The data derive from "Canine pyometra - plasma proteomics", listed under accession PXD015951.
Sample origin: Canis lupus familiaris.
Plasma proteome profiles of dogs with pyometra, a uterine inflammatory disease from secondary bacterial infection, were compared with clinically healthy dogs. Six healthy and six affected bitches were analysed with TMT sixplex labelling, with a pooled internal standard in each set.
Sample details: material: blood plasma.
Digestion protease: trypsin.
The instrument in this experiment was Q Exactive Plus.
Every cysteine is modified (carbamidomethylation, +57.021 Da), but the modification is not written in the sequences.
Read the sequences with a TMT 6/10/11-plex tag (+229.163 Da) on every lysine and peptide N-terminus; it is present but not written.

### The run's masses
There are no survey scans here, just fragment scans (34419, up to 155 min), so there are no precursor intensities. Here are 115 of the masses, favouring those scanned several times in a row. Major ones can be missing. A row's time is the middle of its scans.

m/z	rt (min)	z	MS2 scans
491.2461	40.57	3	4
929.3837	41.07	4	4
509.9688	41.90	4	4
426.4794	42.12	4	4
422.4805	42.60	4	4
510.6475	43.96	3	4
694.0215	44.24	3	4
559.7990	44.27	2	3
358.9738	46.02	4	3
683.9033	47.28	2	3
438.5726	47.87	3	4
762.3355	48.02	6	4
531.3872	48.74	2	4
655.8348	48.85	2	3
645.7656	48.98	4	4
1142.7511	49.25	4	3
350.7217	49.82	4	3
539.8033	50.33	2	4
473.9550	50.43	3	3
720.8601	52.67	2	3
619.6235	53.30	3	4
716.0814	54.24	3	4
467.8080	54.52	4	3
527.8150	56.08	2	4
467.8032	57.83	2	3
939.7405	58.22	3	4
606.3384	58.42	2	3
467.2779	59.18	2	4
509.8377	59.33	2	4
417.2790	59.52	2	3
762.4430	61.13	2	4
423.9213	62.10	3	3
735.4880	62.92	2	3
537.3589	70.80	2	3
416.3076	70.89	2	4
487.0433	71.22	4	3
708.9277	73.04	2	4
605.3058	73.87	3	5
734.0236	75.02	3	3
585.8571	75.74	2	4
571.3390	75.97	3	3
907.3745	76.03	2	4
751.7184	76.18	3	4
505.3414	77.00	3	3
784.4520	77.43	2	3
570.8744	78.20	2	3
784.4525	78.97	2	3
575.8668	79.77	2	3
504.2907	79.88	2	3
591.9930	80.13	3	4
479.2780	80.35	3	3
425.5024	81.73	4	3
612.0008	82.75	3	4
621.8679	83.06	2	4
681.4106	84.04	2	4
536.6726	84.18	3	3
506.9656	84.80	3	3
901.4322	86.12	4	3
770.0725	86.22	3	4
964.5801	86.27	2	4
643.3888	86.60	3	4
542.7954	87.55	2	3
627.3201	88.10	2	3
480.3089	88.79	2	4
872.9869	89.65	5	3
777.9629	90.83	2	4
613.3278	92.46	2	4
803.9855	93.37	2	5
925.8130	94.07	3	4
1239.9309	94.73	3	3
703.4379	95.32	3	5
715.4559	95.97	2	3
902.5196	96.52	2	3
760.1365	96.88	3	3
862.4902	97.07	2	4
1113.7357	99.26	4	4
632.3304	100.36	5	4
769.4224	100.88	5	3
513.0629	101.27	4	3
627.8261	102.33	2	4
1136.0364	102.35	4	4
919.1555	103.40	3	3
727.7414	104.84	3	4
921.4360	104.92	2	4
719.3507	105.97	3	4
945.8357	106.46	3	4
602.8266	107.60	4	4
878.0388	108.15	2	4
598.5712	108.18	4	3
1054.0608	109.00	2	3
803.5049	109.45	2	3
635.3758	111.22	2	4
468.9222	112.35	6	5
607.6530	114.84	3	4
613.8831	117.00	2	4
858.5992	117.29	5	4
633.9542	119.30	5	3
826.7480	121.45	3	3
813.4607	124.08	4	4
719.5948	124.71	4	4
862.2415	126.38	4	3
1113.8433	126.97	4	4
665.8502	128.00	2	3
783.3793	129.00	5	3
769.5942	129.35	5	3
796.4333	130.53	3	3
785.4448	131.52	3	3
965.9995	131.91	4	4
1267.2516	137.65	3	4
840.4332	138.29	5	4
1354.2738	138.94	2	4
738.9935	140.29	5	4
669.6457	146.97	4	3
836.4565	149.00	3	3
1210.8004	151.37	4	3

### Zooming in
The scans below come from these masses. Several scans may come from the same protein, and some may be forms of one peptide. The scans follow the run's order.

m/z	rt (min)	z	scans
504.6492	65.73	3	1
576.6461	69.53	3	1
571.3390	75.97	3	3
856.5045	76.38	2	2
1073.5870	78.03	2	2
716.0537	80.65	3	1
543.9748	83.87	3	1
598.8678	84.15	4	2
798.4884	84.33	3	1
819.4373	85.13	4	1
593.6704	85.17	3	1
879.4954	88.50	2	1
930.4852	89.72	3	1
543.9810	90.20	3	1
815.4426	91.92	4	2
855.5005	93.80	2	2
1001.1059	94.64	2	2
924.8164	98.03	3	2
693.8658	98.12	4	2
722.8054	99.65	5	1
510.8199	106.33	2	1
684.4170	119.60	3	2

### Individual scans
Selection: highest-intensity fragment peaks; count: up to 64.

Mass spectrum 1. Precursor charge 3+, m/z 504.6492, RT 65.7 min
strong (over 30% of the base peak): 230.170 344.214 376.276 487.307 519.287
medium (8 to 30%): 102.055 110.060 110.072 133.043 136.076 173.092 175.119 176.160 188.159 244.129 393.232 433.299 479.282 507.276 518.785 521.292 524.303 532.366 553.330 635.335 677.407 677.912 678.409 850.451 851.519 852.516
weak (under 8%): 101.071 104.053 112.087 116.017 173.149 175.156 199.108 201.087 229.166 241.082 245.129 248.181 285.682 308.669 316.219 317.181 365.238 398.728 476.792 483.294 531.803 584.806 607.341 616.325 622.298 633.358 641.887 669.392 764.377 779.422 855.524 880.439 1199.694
Candidate sequences:
* PSRPEALVGK | high
Annotation: 102.055 E immonium, 112.087 R-NH3 immonium, 230.170 intact tag, 285.682 b3^2, 376.276 y1, 398.728 b5^2, 433.299 y2, 532.366 y3, 553.330 b3-NH3, 779.422 b5-NH3

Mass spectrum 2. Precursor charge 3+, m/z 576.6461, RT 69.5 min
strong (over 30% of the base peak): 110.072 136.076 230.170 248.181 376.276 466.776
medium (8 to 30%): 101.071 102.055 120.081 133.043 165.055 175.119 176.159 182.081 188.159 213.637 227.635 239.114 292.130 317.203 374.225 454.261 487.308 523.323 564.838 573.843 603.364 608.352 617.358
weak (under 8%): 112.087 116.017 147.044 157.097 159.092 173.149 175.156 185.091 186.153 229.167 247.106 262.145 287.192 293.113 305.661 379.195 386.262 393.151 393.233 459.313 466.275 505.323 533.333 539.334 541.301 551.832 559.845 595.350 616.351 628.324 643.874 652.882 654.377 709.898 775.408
Candidate sequences:
* EKTDLTSANQY | very high
Annotation: 101.071 Q immonium, 102.055 E immonium, 136.076 Y immonium, 182.081 y1, 230.170 intact tag, 292.130 y2-H2O, 293.113 y2-NH3, 466.776 b4^2, 523.323 b5^2, 564.838 b6-H2O^2, 573.843 b6^2, 608.352 b7-H2O^2, 617.358 b7^2, 643.874 b8-H2O^2, 652.882 b8^2, 709.898 b9^2

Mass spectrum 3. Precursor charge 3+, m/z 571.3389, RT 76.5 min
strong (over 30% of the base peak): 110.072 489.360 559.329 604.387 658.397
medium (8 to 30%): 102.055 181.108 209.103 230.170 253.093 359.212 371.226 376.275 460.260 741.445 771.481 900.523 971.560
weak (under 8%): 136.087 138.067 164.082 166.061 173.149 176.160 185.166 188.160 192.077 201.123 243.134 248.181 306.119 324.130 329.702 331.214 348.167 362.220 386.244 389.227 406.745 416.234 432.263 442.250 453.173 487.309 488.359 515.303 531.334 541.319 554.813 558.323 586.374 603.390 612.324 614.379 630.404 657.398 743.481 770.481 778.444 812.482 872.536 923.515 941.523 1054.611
Candidate sequences:
* ETVVLEAHDLK | very high
Annotation: 102.055 E immonium, 110.072 H immonium, 181.108 int AH-CO, 201.123 int TV, 209.103 int AH, 230.170 intact tag, 243.134 int LE, 253.093 int HD, 324.130 int AHD, 331.214 a1, 359.212 b1, 362.220 y4-H2O^2, 371.226 y4^2, 376.275 y1, 406.745 y5^2, 432.263 a2, 442.250 b2-H2O, 453.173 int EAHD, 460.260 b2, 489.360 y2, 531.334 a3, 541.319 b3-H2O, 554.813 b8^2, 559.329 b3, 586.374 y3-H2O, 604.387 y3, 612.324 b9^2, 630.404 a4, 658.397 b4, 741.445 y4, 771.481 b5, 812.482 y5, 900.523 b6, 923.515 y6-H2O, 941.523 y6, 971.560 b7, 1054.611 y7

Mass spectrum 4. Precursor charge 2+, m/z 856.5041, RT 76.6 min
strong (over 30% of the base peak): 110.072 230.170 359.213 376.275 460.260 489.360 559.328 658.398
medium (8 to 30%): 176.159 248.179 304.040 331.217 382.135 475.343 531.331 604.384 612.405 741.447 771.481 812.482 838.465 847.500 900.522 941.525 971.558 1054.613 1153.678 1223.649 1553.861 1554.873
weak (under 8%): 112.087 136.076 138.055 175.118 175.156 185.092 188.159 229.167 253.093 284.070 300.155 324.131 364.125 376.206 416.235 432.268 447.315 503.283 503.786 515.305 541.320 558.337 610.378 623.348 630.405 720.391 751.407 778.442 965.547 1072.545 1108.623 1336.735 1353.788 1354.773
The same neutral mass as scan 3, at another charge and at about the same time. The peaks in common include scan 3's b7, y1, y2, y3, y4, y5, y6 and y7.
Candidate sequences:
* ETVVLEAHDLK | very high
Annotation: 110.072 H immonium, 230.170 intact tag, 253.093 int HD, 324.131 int AHD, 331.217 a1, 359.213 b1, 376.275 y1, 432.268 a2, 460.260 b2, 489.360 y2, 531.331 a3, 541.320 b3-H2O, 559.328 b3, 604.384 y3, 630.405 a4, 658.398 b4, 741.447 y4, 771.481 b5, 812.482 y5, 847.500 precursor-H2O^2, 900.522 b6, 941.525 y6, 971.558 b7, 1054.613 y7, 1108.623 b8, 1153.678 y8, 1223.649 b9, 1336.735 b10, 1353.788 y10

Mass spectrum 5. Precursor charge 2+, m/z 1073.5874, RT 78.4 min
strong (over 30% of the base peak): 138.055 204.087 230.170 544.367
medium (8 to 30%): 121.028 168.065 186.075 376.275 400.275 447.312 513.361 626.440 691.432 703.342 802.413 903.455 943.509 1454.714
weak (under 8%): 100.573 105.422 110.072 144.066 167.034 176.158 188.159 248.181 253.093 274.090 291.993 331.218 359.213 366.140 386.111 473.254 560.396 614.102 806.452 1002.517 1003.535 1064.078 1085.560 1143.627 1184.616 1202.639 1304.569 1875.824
Candidate sequences:
* ENTEVTVTVHDFPAK picked at isotope +1 | very high
Annotation: 110.072 H immonium, 230.170 intact tag, 331.218 a1, 359.213 b1, 376.275 y1, 447.312 y2, 473.254 b2, 544.367 y3, 691.432 y4, 703.342 b4, 802.413 b5, 806.452 y5, 903.455 b6, 943.509 y6, 1002.517 b7, 1064.078 precursor-H2O^2, 1085.560 b8-H2O, 1143.627 y8, 1184.616 b9-H2O, 1202.639 b9, 1454.714 b11

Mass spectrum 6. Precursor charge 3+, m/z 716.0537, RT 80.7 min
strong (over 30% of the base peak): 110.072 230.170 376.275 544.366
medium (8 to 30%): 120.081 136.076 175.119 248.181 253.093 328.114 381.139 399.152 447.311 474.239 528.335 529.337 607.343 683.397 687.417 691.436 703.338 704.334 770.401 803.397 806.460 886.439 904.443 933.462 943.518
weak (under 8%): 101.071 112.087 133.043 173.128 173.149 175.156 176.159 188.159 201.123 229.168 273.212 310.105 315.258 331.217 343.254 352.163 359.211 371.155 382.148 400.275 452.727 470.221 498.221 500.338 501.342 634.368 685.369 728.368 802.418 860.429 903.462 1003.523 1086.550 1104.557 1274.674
Candidate sequences:
* EN(deam)TEVTVTVHDFPAK | very high
Annotation: 110.072 H immonium, 120.081 F immonium, 173.128 int VT-CO, 201.123 int VT, 230.170 intact tag, 253.093 int HD, 331.217 a1, 352.163 int VHD, 359.211 b1, 376.275 y1, 447.311 y2, 474.239 b2, 544.366 y3, 691.436 y4, 704.334 b4, 728.368 b11^2, 803.397 b5, 806.460 y5, 886.439 b6-H2O, 904.443 b6, 943.518 y6, 1003.523 b7, 1086.550 b8-H2O, 1104.557 b8

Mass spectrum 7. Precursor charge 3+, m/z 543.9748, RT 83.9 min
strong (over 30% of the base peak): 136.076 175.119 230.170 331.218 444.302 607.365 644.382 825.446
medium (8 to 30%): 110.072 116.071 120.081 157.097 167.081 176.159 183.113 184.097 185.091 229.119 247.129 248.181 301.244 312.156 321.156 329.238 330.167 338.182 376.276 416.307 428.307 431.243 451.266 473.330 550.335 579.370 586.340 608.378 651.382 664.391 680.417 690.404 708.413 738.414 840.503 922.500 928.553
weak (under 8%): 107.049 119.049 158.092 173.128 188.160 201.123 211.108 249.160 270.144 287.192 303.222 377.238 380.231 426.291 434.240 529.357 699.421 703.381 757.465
Candidate sequences:
* TIYTPSSTVLYR | very high
Annotation: 136.076 Y immonium, 157.097 int PS-CO, 158.092 y1-NH3, 167.081 int PS-H2O, 173.128 int TV-CO, 175.119 y1, 183.113 int TV-H2O, 185.091 int PS, 201.123 int TV, 230.170 intact tag, 303.222 a1, 321.156 y2-NH3, 331.218 b1, 338.182 y2, 416.307 a2, 426.291 b2-H2O, 434.240 y3-NH3, 444.302 b2, 451.266 y3, 550.335 y4, 579.370 a3, 607.365 b3, 651.382 y5, 680.417 a4, 690.404 b4-H2O, 708.413 b4, 738.414 y6, 825.446 y7, 922.500 y8

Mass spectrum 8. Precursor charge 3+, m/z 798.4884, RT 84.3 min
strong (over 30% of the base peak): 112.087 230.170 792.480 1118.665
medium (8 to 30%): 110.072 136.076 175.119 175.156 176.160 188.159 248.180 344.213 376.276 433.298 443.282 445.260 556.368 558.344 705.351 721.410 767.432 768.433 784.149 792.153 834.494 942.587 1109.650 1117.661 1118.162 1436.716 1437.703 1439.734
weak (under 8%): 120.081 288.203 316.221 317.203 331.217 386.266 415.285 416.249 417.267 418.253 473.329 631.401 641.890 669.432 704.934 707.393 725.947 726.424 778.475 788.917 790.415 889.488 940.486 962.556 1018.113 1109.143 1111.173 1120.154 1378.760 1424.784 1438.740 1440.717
Candidate sequences:
* NVLLEGVRPSRPEALVGK picked at isotope +1 | high
Annotation: 112.087 R-NH3 immonium, 230.170 intact tag, 316.221 a1, 344.213 b1, 376.276 y1, 415.285 a2, 433.298 y2, 443.282 b2, 556.368 b3, 641.890 y10^2, 725.947 b11^2, 792.153 precursor-H2O^3, 792.480 precursor-NH3^3, 942.587 y7

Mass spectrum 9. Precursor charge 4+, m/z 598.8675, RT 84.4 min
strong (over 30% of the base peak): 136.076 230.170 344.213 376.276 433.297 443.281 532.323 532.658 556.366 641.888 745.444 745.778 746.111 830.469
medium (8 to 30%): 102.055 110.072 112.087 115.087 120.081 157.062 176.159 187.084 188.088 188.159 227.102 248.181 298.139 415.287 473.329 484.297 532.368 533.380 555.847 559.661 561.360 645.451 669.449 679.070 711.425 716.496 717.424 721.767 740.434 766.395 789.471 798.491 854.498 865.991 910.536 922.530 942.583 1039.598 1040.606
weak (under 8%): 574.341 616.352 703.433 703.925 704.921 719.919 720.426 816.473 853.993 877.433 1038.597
Against scan 1, the neutral mass is about 880.52 Da heavier. Shared peaks include scan 1's y1, y2 and y3.
Candidate sequences:
* NVLLEGVRPSRPEALVGK | very high
Annotation: 102.055 E immonium, 112.087 R-NH3 immonium, 227.102 int PE, 230.170 intact tag, 298.139 int PEA, 344.213 b1, 376.276 y1, 415.287 a2, 433.297 y2, 443.281 b2, 484.297 b11^3, 532.323 y13^3, 532.368 y3, 532.658 y13^3+i, 555.847 b8^2, 556.366 b3, 559.661 b13^3, 641.888 y10^2, 645.451 y4, 669.449 b4, 711.425 y11-NH3^2, 717.424 b11-NH3^2, 789.471 y13-NH3^2, 798.491 b5, 830.469 b13-NH3^2, 853.993 y14-NH3^2, 854.498 y14-NH3^2+i, 865.991 b14-NH3^2, 910.536 y15-NH3^2, 922.530 b15-NH3^2, 942.583 y7

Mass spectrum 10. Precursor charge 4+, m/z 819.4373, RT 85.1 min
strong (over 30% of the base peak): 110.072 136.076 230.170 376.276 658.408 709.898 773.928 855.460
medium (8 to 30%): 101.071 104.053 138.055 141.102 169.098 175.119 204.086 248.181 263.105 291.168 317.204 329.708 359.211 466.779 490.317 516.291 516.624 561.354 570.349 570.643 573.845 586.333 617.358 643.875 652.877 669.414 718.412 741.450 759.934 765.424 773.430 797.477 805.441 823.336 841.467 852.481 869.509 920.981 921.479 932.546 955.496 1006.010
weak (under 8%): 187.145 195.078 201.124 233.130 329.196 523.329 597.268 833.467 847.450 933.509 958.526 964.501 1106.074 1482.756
Against scan 2, the neutral mass is about 1546.80 Da heavier. Shared peaks include scan 2's b4^2, b6^2, b7^2, b8^2 and b9^2.
Candidate sequences:
* EKTDLTSANQYMSTVTIQM(ox)PANK | very high
Annotation: 101.071 Q immonium, 104.053 M immonium, 136.076 Y immonium, 141.102 int PA-CO, 169.098 int PA, 201.124 int TV, 230.170 intact tag, 329.708 y4^2, 359.211 b1, 376.276 y1, 466.779 b4^2, 490.317 y2, 561.354 y3, 573.845 b6^2, 617.358 b7^2, 643.875 b8-H2O^2, 652.877 b8^2, 658.408 y4, 709.898 b9^2, 741.450 y5-CH4SO, 773.928 b10^2, 805.441 y5, 855.460 b11^2, 869.509 y6-CH4SO, 920.981 b12^2, 921.479 b12^2+i, 932.546 b4, 933.509 y6, 955.496 b13-H2O^2, 964.501 b13^2, 1006.010 b14-H2O^2, 1106.074 b16-H2O^2

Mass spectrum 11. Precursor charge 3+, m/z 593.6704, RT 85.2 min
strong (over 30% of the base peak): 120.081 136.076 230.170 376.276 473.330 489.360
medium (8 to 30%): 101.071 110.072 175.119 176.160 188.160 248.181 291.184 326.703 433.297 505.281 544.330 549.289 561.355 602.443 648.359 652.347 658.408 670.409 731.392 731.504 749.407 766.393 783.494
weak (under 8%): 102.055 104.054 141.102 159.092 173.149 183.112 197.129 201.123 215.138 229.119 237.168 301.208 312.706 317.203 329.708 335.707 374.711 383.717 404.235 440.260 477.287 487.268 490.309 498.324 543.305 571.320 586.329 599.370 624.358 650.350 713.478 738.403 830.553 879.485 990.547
Compared with scan 10, the neutral mass is about 1495.73 Da lighter. Shared peaks include that scan's y1, y3, y4 and y4^2.
Candidate sequences:
* MSTVTIQMPANK | very high
Annotation: 101.071 Q immonium, 104.054 M immonium, 230.170 intact tag, 329.708 y4^2, 376.276 y1, 544.330 y3-NH3, 549.289 b3, 561.355 y3, 648.359 b4, 658.408 y4, 731.392 b5-H2O, 749.407 b5, 990.547 b7

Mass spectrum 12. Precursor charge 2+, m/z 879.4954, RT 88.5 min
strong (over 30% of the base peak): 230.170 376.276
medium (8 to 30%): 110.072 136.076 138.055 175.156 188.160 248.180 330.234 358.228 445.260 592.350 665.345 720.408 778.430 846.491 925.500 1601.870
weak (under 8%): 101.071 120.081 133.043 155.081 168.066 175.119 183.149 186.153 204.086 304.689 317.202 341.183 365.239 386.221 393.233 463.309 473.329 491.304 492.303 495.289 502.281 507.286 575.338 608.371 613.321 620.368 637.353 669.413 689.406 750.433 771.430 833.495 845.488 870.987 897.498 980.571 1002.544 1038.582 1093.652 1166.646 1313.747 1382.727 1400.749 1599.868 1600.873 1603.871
Candidate sequences:
* QSGYLFIQTDK | very high
Annotation: 101.071 Q immonium, 120.081 F immonium, 136.076 Y immonium, 230.170 intact tag, 330.234 a1, 358.228 b1, 376.276 y1, 445.260 b2, 491.304 y2, 502.281 b3, 592.350 y3, 637.353 a4, 665.345 b4, 720.408 y4, 750.433 a5, 778.430 b5, 833.495 y5, 870.987 precursor-NH3^2, 897.498 a6, 925.500 b6, 980.571 y6, 1038.582 b7, 1093.652 y7, 1166.646 b8, 1313.747 y9, 1382.727 b10, 1400.749 y10

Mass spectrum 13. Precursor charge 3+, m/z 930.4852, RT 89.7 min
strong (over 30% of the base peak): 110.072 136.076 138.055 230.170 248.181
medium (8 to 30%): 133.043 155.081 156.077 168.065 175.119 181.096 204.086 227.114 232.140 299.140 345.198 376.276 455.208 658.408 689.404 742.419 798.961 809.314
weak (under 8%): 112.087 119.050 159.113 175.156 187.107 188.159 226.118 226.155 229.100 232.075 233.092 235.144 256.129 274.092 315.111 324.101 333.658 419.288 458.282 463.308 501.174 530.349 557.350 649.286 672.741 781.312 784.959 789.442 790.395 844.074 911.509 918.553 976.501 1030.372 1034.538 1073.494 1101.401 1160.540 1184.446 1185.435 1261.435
Candidate sequences:
* TDLTSANQYM(ox)STVTIQMPANK picked at isotope +1 | very low
* TDLTSANQYMSTVTIQM(ox)PANK picked at isotope +1 | very low
Annotation under the best match: 136.076 Y immonium, 230.170 intact tag, 376.276 y1, 658.408 y4, 789.442 y5

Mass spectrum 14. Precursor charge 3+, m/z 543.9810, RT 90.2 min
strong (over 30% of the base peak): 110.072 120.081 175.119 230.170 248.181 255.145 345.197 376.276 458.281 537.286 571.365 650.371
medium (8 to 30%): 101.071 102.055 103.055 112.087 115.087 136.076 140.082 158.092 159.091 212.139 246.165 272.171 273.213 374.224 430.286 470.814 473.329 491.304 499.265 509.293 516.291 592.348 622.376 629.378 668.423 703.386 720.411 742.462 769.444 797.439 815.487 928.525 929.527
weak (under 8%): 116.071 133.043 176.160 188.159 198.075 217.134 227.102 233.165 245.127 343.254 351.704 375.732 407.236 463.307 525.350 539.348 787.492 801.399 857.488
Relative to scan 12, the neutral mass is about 128.06 Da lighter. Recurring here: scan 12's y1, y2, y3 and y4. Moved by the same mass: scan 12's b3 to 374.224 (b2 here), b4 to 537.286 (b3 here), b5 to 650.371 (b4 here), b6 to 797.439 (b5 here).
Candidate sequences:
* SGYLFIQTDK | very high
Annotation: 101.071 Q immonium, 120.081 F immonium, 136.076 Y immonium, 230.170 intact tag, 351.704 y4-H2O^2, 374.224 b2, 376.276 y1, 491.304 y2, 509.293 a3, 537.286 b3, 592.348 y3, 622.376 a4, 650.371 b4, 703.386 y4-NH3, 720.411 y4, 769.444 a5, 797.439 b5, 815.487 y5-H2O

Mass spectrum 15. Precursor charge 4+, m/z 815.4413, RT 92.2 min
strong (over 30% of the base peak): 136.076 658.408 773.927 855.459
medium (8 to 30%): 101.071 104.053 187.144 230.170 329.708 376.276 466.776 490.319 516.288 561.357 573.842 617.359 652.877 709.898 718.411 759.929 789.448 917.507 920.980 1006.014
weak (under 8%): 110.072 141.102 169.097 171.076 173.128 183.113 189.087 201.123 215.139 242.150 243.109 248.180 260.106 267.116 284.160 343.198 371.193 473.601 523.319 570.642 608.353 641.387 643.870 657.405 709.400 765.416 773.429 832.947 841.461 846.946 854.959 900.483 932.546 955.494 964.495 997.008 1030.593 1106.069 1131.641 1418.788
Relative to scan 10, the neutral mass is about 15.98 Da lighter. The peaks in common include that scan's b11^2, b12^2, b13^2, y1, y2, y3, y4 and y4^2. Moved by the same mass: scan 10's y5 to 789.448, y6 to 917.507.
Candidate sequences:
* EKTDLTSANQYMSTVTIQMPANK | very high
Annotation: 101.071 Q immonium, 104.053 M immonium, 136.076 Y immonium, 141.102 int PA-CO, 169.097 int PA, 171.076 int TS-H2O, 173.128 int TV-CO, 183.113 int TV-H2O, 187.144 int LT-CO, 189.087 int TS, 201.123 int TV, 215.139 int LT, 230.170 intact tag, 242.150 int IQ, 243.109 int NQ, 260.106 int QM, 329.708 y4^2, 343.198 int TIQ, 376.276 y1, 466.776 b4^2, 490.319 y2, 523.319 b5^2, 561.357 y3, 573.842 b6^2, 608.353 b7-H2O^2, 617.359 b7^2, 641.387 y4-NH3, 643.870 b8-H2O^2, 652.877 b8^2, 658.408 y4, 709.898 b9^2, 765.416 b10-NH3^2, 773.927 b10^2, 789.448 y5, 846.946 b11-NH3^2, 855.459 b11^2, 900.483 y6-NH3, 917.507 y6, 920.980 b12^2, 932.546 b4, 955.494 b13-H2O^2, 964.495 b13^2, 1006.014 b14-H2O^2, 1030.593 y7, 1106.069 b16-H2O^2, 1131.641 y8, 1418.788 b9

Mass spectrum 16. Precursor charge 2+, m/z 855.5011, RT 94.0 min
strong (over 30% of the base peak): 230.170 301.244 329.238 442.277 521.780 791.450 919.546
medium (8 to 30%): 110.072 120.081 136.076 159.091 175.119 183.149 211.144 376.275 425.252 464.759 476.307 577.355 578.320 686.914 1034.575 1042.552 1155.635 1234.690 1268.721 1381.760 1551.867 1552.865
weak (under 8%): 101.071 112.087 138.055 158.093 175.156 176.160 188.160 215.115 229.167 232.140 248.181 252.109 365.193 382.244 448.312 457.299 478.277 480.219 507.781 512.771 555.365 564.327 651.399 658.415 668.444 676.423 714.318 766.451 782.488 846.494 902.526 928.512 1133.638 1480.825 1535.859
Candidate sequences:
* VFTVDHNLLPIGR | very high
Annotation: 110.072 H immonium, 112.087 R-NH3 immonium, 120.081 F immonium, 158.093 y1-NH3, 175.119 y1, 183.149 int LP-CO, 211.144 int LP, 215.115 y2-NH3, 230.170 intact tag, 232.140 y2, 252.109 int HN, 301.244 a1, 329.238 b1, 365.193 int HNL, 425.252 y4-NH3, 442.277 y4, 448.312 a2, 464.759 b6^2, 476.307 b2, 478.277 int HNLL, 480.219 int DHNL, 512.771 b7-H2O^2, 521.780 b7^2, 555.365 y5, 577.355 b3, 578.320 b8^2, 658.415 b4-H2O, 668.444 y6, 676.423 b4, 782.488 y7, 791.450 b5, 846.494 precursor-H2O^2, 902.526 y8-NH3, 919.546 y8, 928.512 b6, 1034.575 y9, 1042.552 b7, 1133.638 y10, 1155.635 b8, 1234.690 y11, 1268.721 b9, 1381.760 y12

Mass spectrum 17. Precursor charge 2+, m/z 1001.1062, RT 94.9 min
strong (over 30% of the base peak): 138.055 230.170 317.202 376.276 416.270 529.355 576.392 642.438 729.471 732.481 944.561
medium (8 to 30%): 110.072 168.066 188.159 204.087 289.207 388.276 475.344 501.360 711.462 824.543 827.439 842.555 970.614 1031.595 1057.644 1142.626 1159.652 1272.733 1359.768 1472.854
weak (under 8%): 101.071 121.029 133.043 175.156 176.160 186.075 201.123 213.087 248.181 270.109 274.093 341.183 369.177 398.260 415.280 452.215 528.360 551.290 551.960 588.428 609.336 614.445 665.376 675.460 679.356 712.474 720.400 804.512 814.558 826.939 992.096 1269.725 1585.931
Candidate sequences:
* SVIISIQSPDGVTVK | very high
Annotation: 101.071 Q immonium, 201.123 int IS, 213.087 int PD, 230.170 intact tag, 270.109 int PDG, 289.207 a1, 317.202 b1, 369.177 int PDGV, 376.276 y1, 388.276 a2, 398.260 b2-H2O, 416.270 b2, 475.344 y2, 501.360 a3, 529.355 b3, 576.392 y3, 614.445 a4, 642.438 b4, 675.460 y4, 711.462 b5-H2O, 729.471 b5, 732.481 y5, 814.558 a6, 824.543 b6-H2O, 842.555 b6, 944.561 y7, 970.614 b7, 992.096 precursor-H2O^2, 1031.595 y8, 1057.644 b8, 1142.626 y9-NH3, 1159.652 y9, 1269.725 b10, 1272.733 y10, 1359.768 y11, 1472.854 y12, 1585.931 y13

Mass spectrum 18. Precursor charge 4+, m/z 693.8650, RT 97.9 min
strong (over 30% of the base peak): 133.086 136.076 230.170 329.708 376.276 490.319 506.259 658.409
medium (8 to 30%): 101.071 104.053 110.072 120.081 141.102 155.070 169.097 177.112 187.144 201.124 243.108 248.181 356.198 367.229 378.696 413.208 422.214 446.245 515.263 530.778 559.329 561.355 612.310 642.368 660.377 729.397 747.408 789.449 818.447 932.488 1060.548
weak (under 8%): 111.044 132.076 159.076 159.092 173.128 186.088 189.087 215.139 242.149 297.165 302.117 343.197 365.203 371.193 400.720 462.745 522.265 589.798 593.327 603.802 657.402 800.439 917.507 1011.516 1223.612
Against scan 15, this peptide measures about 486.31 Da lighter. Shared peaks include that scan's y1, y2, y3, y4, y4^2, y5 and y6. Shifted by that mass: that scan's b4 to 446.245 (b2 here), b9 to 932.488 (b7 here).
Candidate sequences:
* TDLTSANQYMSTVTIQMPANK | very high
Annotation: 101.071 Q immonium, 104.053 M immonium, 136.076 Y immonium, 141.102 int PA-CO, 159.076 int SA, 169.097 int PA, 173.128 int TV-CO, 186.088 int AN, 187.144 int LT-CO, 189.087 int TS, 201.124 int TV, 215.139 int LT, 230.170 intact tag, 242.149 int IQ, 243.108 int NQ, 329.708 y4^2, 343.197 int TIQ, 376.276 y1, 446.245 b2, 490.319 y2, 559.329 b3, 561.355 y3, 642.368 b4-H2O, 658.409 y4, 660.377 b4, 729.397 b5-H2O, 747.408 b5, 789.449 y5, 800.439 b6-H2O, 818.447 b6, 917.507 y6, 932.488 b7, 1060.548 b8, 1223.612 b9

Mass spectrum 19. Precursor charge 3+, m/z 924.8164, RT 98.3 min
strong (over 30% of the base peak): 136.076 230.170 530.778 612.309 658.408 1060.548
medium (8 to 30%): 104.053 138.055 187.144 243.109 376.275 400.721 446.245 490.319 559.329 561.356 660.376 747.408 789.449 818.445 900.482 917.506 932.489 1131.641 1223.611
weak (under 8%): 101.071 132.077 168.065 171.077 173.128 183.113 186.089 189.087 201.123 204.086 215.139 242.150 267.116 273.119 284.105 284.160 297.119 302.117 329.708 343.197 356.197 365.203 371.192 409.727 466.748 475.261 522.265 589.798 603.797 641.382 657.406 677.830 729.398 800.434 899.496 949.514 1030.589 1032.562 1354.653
Same neutral mass as scan 18, at another charge and at about the same time. Recurring here: that scan's b9, y1, y2, y3, y4, y4^2, y5 and y6.
Candidate sequences:
* TDLTSANQYMSTVTIQMPANK | very high
Annotation: 101.071 Q immonium, 104.053 M immonium, 136.076 Y immonium, 171.077 int TS-H2O, 173.128 int TV-CO, 183.113 int TV-H2O, 186.089 int AN, 187.144 int LT-CO, 189.087 int TS, 201.123 int TV, 215.139 int LT, 230.170 intact tag, 242.150 int IQ, 243.109 int NQ, 273.119 int SAN, 329.708 y4^2, 343.197 int TIQ, 376.275 y1, 446.245 b2, 490.319 y2, 559.329 b3, 561.356 y3, 641.382 y4-NH3, 658.408 y4, 660.376 b4, 729.398 b5-H2O, 747.408 b5, 789.449 y5, 800.434 b6-H2O, 818.445 b6, 900.482 y6-NH3, 917.506 y6, 932.489 b7, 1030.589 y7, 1060.548 b8, 1131.641 y8, 1223.611 b9, 1354.653 b10

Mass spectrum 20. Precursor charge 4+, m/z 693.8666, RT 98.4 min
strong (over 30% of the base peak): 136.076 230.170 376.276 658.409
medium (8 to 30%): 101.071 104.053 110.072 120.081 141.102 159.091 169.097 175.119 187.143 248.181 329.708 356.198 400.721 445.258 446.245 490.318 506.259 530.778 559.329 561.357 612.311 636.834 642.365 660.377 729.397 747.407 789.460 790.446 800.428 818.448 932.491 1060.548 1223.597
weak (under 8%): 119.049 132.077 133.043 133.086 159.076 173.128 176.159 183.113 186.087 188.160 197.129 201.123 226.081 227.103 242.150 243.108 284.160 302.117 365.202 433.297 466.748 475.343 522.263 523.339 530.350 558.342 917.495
The same precursor as scan 18. The peaks in common include that scan's b6, b7, b8, y1, y2, y3, y4 and y4^2.
Candidate sequences:
* TDLTSANQYMSTVTIQMPANK | very high
Annotation: 101.071 Q immonium, 104.053 M immonium, 136.076 Y immonium, 141.102 int PA-CO, 159.076 int SA, 169.097 int PA, 173.128 int TV-CO, 183.113 int TV-H2O, 186.087 int AN, 201.123 int TV, 230.170 intact tag, 242.150 int IQ, 243.108 int NQ, 329.708 y4^2, 376.276 y1, 446.245 b2, 490.318 y2, 559.329 b3, 561.357 y3, 642.365 b4-H2O, 658.409 y4, 660.377 b4, 729.397 b5-H2O, 747.407 b5, 790.446 a6, 800.428 b6-H2O, 818.448 b6, 932.491 b7, 1060.548 b8

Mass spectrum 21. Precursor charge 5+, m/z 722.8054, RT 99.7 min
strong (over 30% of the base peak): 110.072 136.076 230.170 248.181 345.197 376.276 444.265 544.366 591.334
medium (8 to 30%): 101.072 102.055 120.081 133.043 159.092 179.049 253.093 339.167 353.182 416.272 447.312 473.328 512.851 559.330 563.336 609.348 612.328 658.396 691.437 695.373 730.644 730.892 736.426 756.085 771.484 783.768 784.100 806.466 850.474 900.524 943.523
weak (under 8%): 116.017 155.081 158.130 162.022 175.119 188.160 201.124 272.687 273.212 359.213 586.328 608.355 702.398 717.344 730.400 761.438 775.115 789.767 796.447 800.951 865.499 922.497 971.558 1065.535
Candidate sequences:
* ETVVLEAHDLKENTEVTVTVHDFPAK picked at isotope +1 | high
Annotation: 102.055 E immonium, 110.072 H immonium, 120.081 F immonium, 230.170 intact tag, 272.687 y3^2, 359.213 b1, 376.276 y1, 447.312 y2, 544.366 y3, 559.330 b3, 608.355 b12^3, 612.328 b9^2, 658.396 b4, 691.437 y4, 702.398 int KENT, 756.085 b16^3, 771.484 b5, 789.767 b17^3, 806.466 y5, 900.524 b6, 943.523 y6, 971.558 b7

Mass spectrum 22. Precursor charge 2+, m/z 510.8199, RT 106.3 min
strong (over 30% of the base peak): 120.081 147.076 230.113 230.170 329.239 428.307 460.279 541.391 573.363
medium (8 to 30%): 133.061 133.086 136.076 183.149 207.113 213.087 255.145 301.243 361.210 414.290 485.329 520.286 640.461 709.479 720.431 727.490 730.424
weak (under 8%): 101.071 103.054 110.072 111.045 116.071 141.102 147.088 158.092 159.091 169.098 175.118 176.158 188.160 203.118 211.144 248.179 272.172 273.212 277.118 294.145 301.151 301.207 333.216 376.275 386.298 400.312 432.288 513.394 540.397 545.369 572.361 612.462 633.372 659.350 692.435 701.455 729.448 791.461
Candidate sequences:
* VVLVSFQ | very high
Annotation: 101.071 Q immonium, 120.081 F immonium, 147.076 y1, 230.170 intact tag, 277.118 y2-NH3, 294.145 y2, 301.243 a1, 329.239 b1, 400.312 a2, 428.307 b2, 513.394 a3, 541.391 b3, 612.462 a4, 640.461 b4, 709.479 b5-H2O, 727.490 b5

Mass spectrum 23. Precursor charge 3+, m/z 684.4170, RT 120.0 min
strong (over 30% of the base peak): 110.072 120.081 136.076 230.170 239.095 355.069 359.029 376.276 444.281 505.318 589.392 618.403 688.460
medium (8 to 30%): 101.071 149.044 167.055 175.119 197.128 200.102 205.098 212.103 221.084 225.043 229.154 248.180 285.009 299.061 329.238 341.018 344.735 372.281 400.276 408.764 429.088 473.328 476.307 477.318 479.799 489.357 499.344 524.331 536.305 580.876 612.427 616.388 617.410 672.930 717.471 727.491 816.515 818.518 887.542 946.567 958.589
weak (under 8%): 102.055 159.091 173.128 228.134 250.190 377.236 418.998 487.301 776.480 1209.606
Candidate sequences:
* FVIVQAAFGATVLEK | very high
Annotation: 101.071 Q immonium, 102.055 E immonium, 120.081 F immonium, 230.170 intact tag, 376.276 y1, 377.236 b1, 476.307 b2, 505.318 y2, 589.392 b3, 618.403 y3, 688.460 b4, 717.471 y4, 816.515 b5, 818.518 y5, 958.589 b7

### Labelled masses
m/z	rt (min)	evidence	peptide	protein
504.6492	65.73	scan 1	PSRPEALVGK	a variant or close relative of Complement C3 (A0A8C0NYP3)
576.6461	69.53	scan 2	EKTDLTSANQY	Complement C3 (A0A8C0NYP3)
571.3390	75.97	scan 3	ETVVLEAHDLK	Complement C3 (A0A8C0NYP3)
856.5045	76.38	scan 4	ETVVLEAHDLK	Complement C3 (A0A8C0NYP3)
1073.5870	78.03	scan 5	ENTEVTVTVHDFPAK picked at isotope +1	Complement C3 (A0A8C0NYP3)
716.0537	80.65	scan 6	EN(deam)TEVTVTVHDFPAK	Complement C3 (A0A8C0NYP3)
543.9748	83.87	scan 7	TIYTPSSTVLYR	Complement C3 (A0A8C0NYP3)
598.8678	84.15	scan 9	NVLLEGVRPSRPEALVGK	a variant or close relative of Complement C3 (A0A8C0NYP3)
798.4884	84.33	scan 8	NVLLEGVRPSRPEALVGK picked at isotope +1	a variant or close relative of Complement C3 (A0A8C0NYP3)
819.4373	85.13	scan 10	EKTDLTSANQYMSTVTIQM(ox)PANK	Complement C3 (A0A8C0NYP3)
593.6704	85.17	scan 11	MSTVTIQMPANK	Complement C3 (A0A8C0NYP3)
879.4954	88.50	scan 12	QSGYLFIQTDK	Complement C3 (A0A8C0NYP3)
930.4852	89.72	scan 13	TDLTSANQYM(ox)STVTIQMPANK picked at isotope +1 (only a guess)	Complement C3 (A0A8C0NYP3), if the peptide is right
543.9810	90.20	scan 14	SGYLFIQTDK	Complement C3 (A0A8C0NYP3)
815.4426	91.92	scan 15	EKTDLTSANQYMSTVTIQMPANK	Complement C3 (A0A8C0NYP3)
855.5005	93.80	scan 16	VFTVDHNLLPIGR	Complement C3 (A0A8C0NYP3)
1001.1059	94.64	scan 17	SVIISIQSPDGVTVK	Complement C3 (A0A8C0NYP3)
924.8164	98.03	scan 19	TDLTSANQYMSTVTIQMPANK	Complement C3 (A0A8C0NYP3)
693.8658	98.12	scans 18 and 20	TDLTSANQYMSTVTIQMPANK	Complement C3 (A0A8C0NYP3)
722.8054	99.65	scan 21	ETVVLEAHDLKENTEVTVTVHDFPAK picked at isotope +1	Complement C3 (A0A8C0NYP3)
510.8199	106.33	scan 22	VVLVSFQ	Complement C3 (A0A8C0NYP3)
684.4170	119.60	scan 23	FVIVQAAFGATVLEK	Complement C3 (A0A8C0NYP3)

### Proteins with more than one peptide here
- Scans 1, 2, 3, 4, 5, 6, 7, 8, 9, 10, 11, 12, 14, 15, 16, 17, 18, 19, 20, 21, 22 and 23: 16 peptides of Complement C3 (C3, A0A8C0NYP3) or of its close relatives. Scan 13 may belong here too.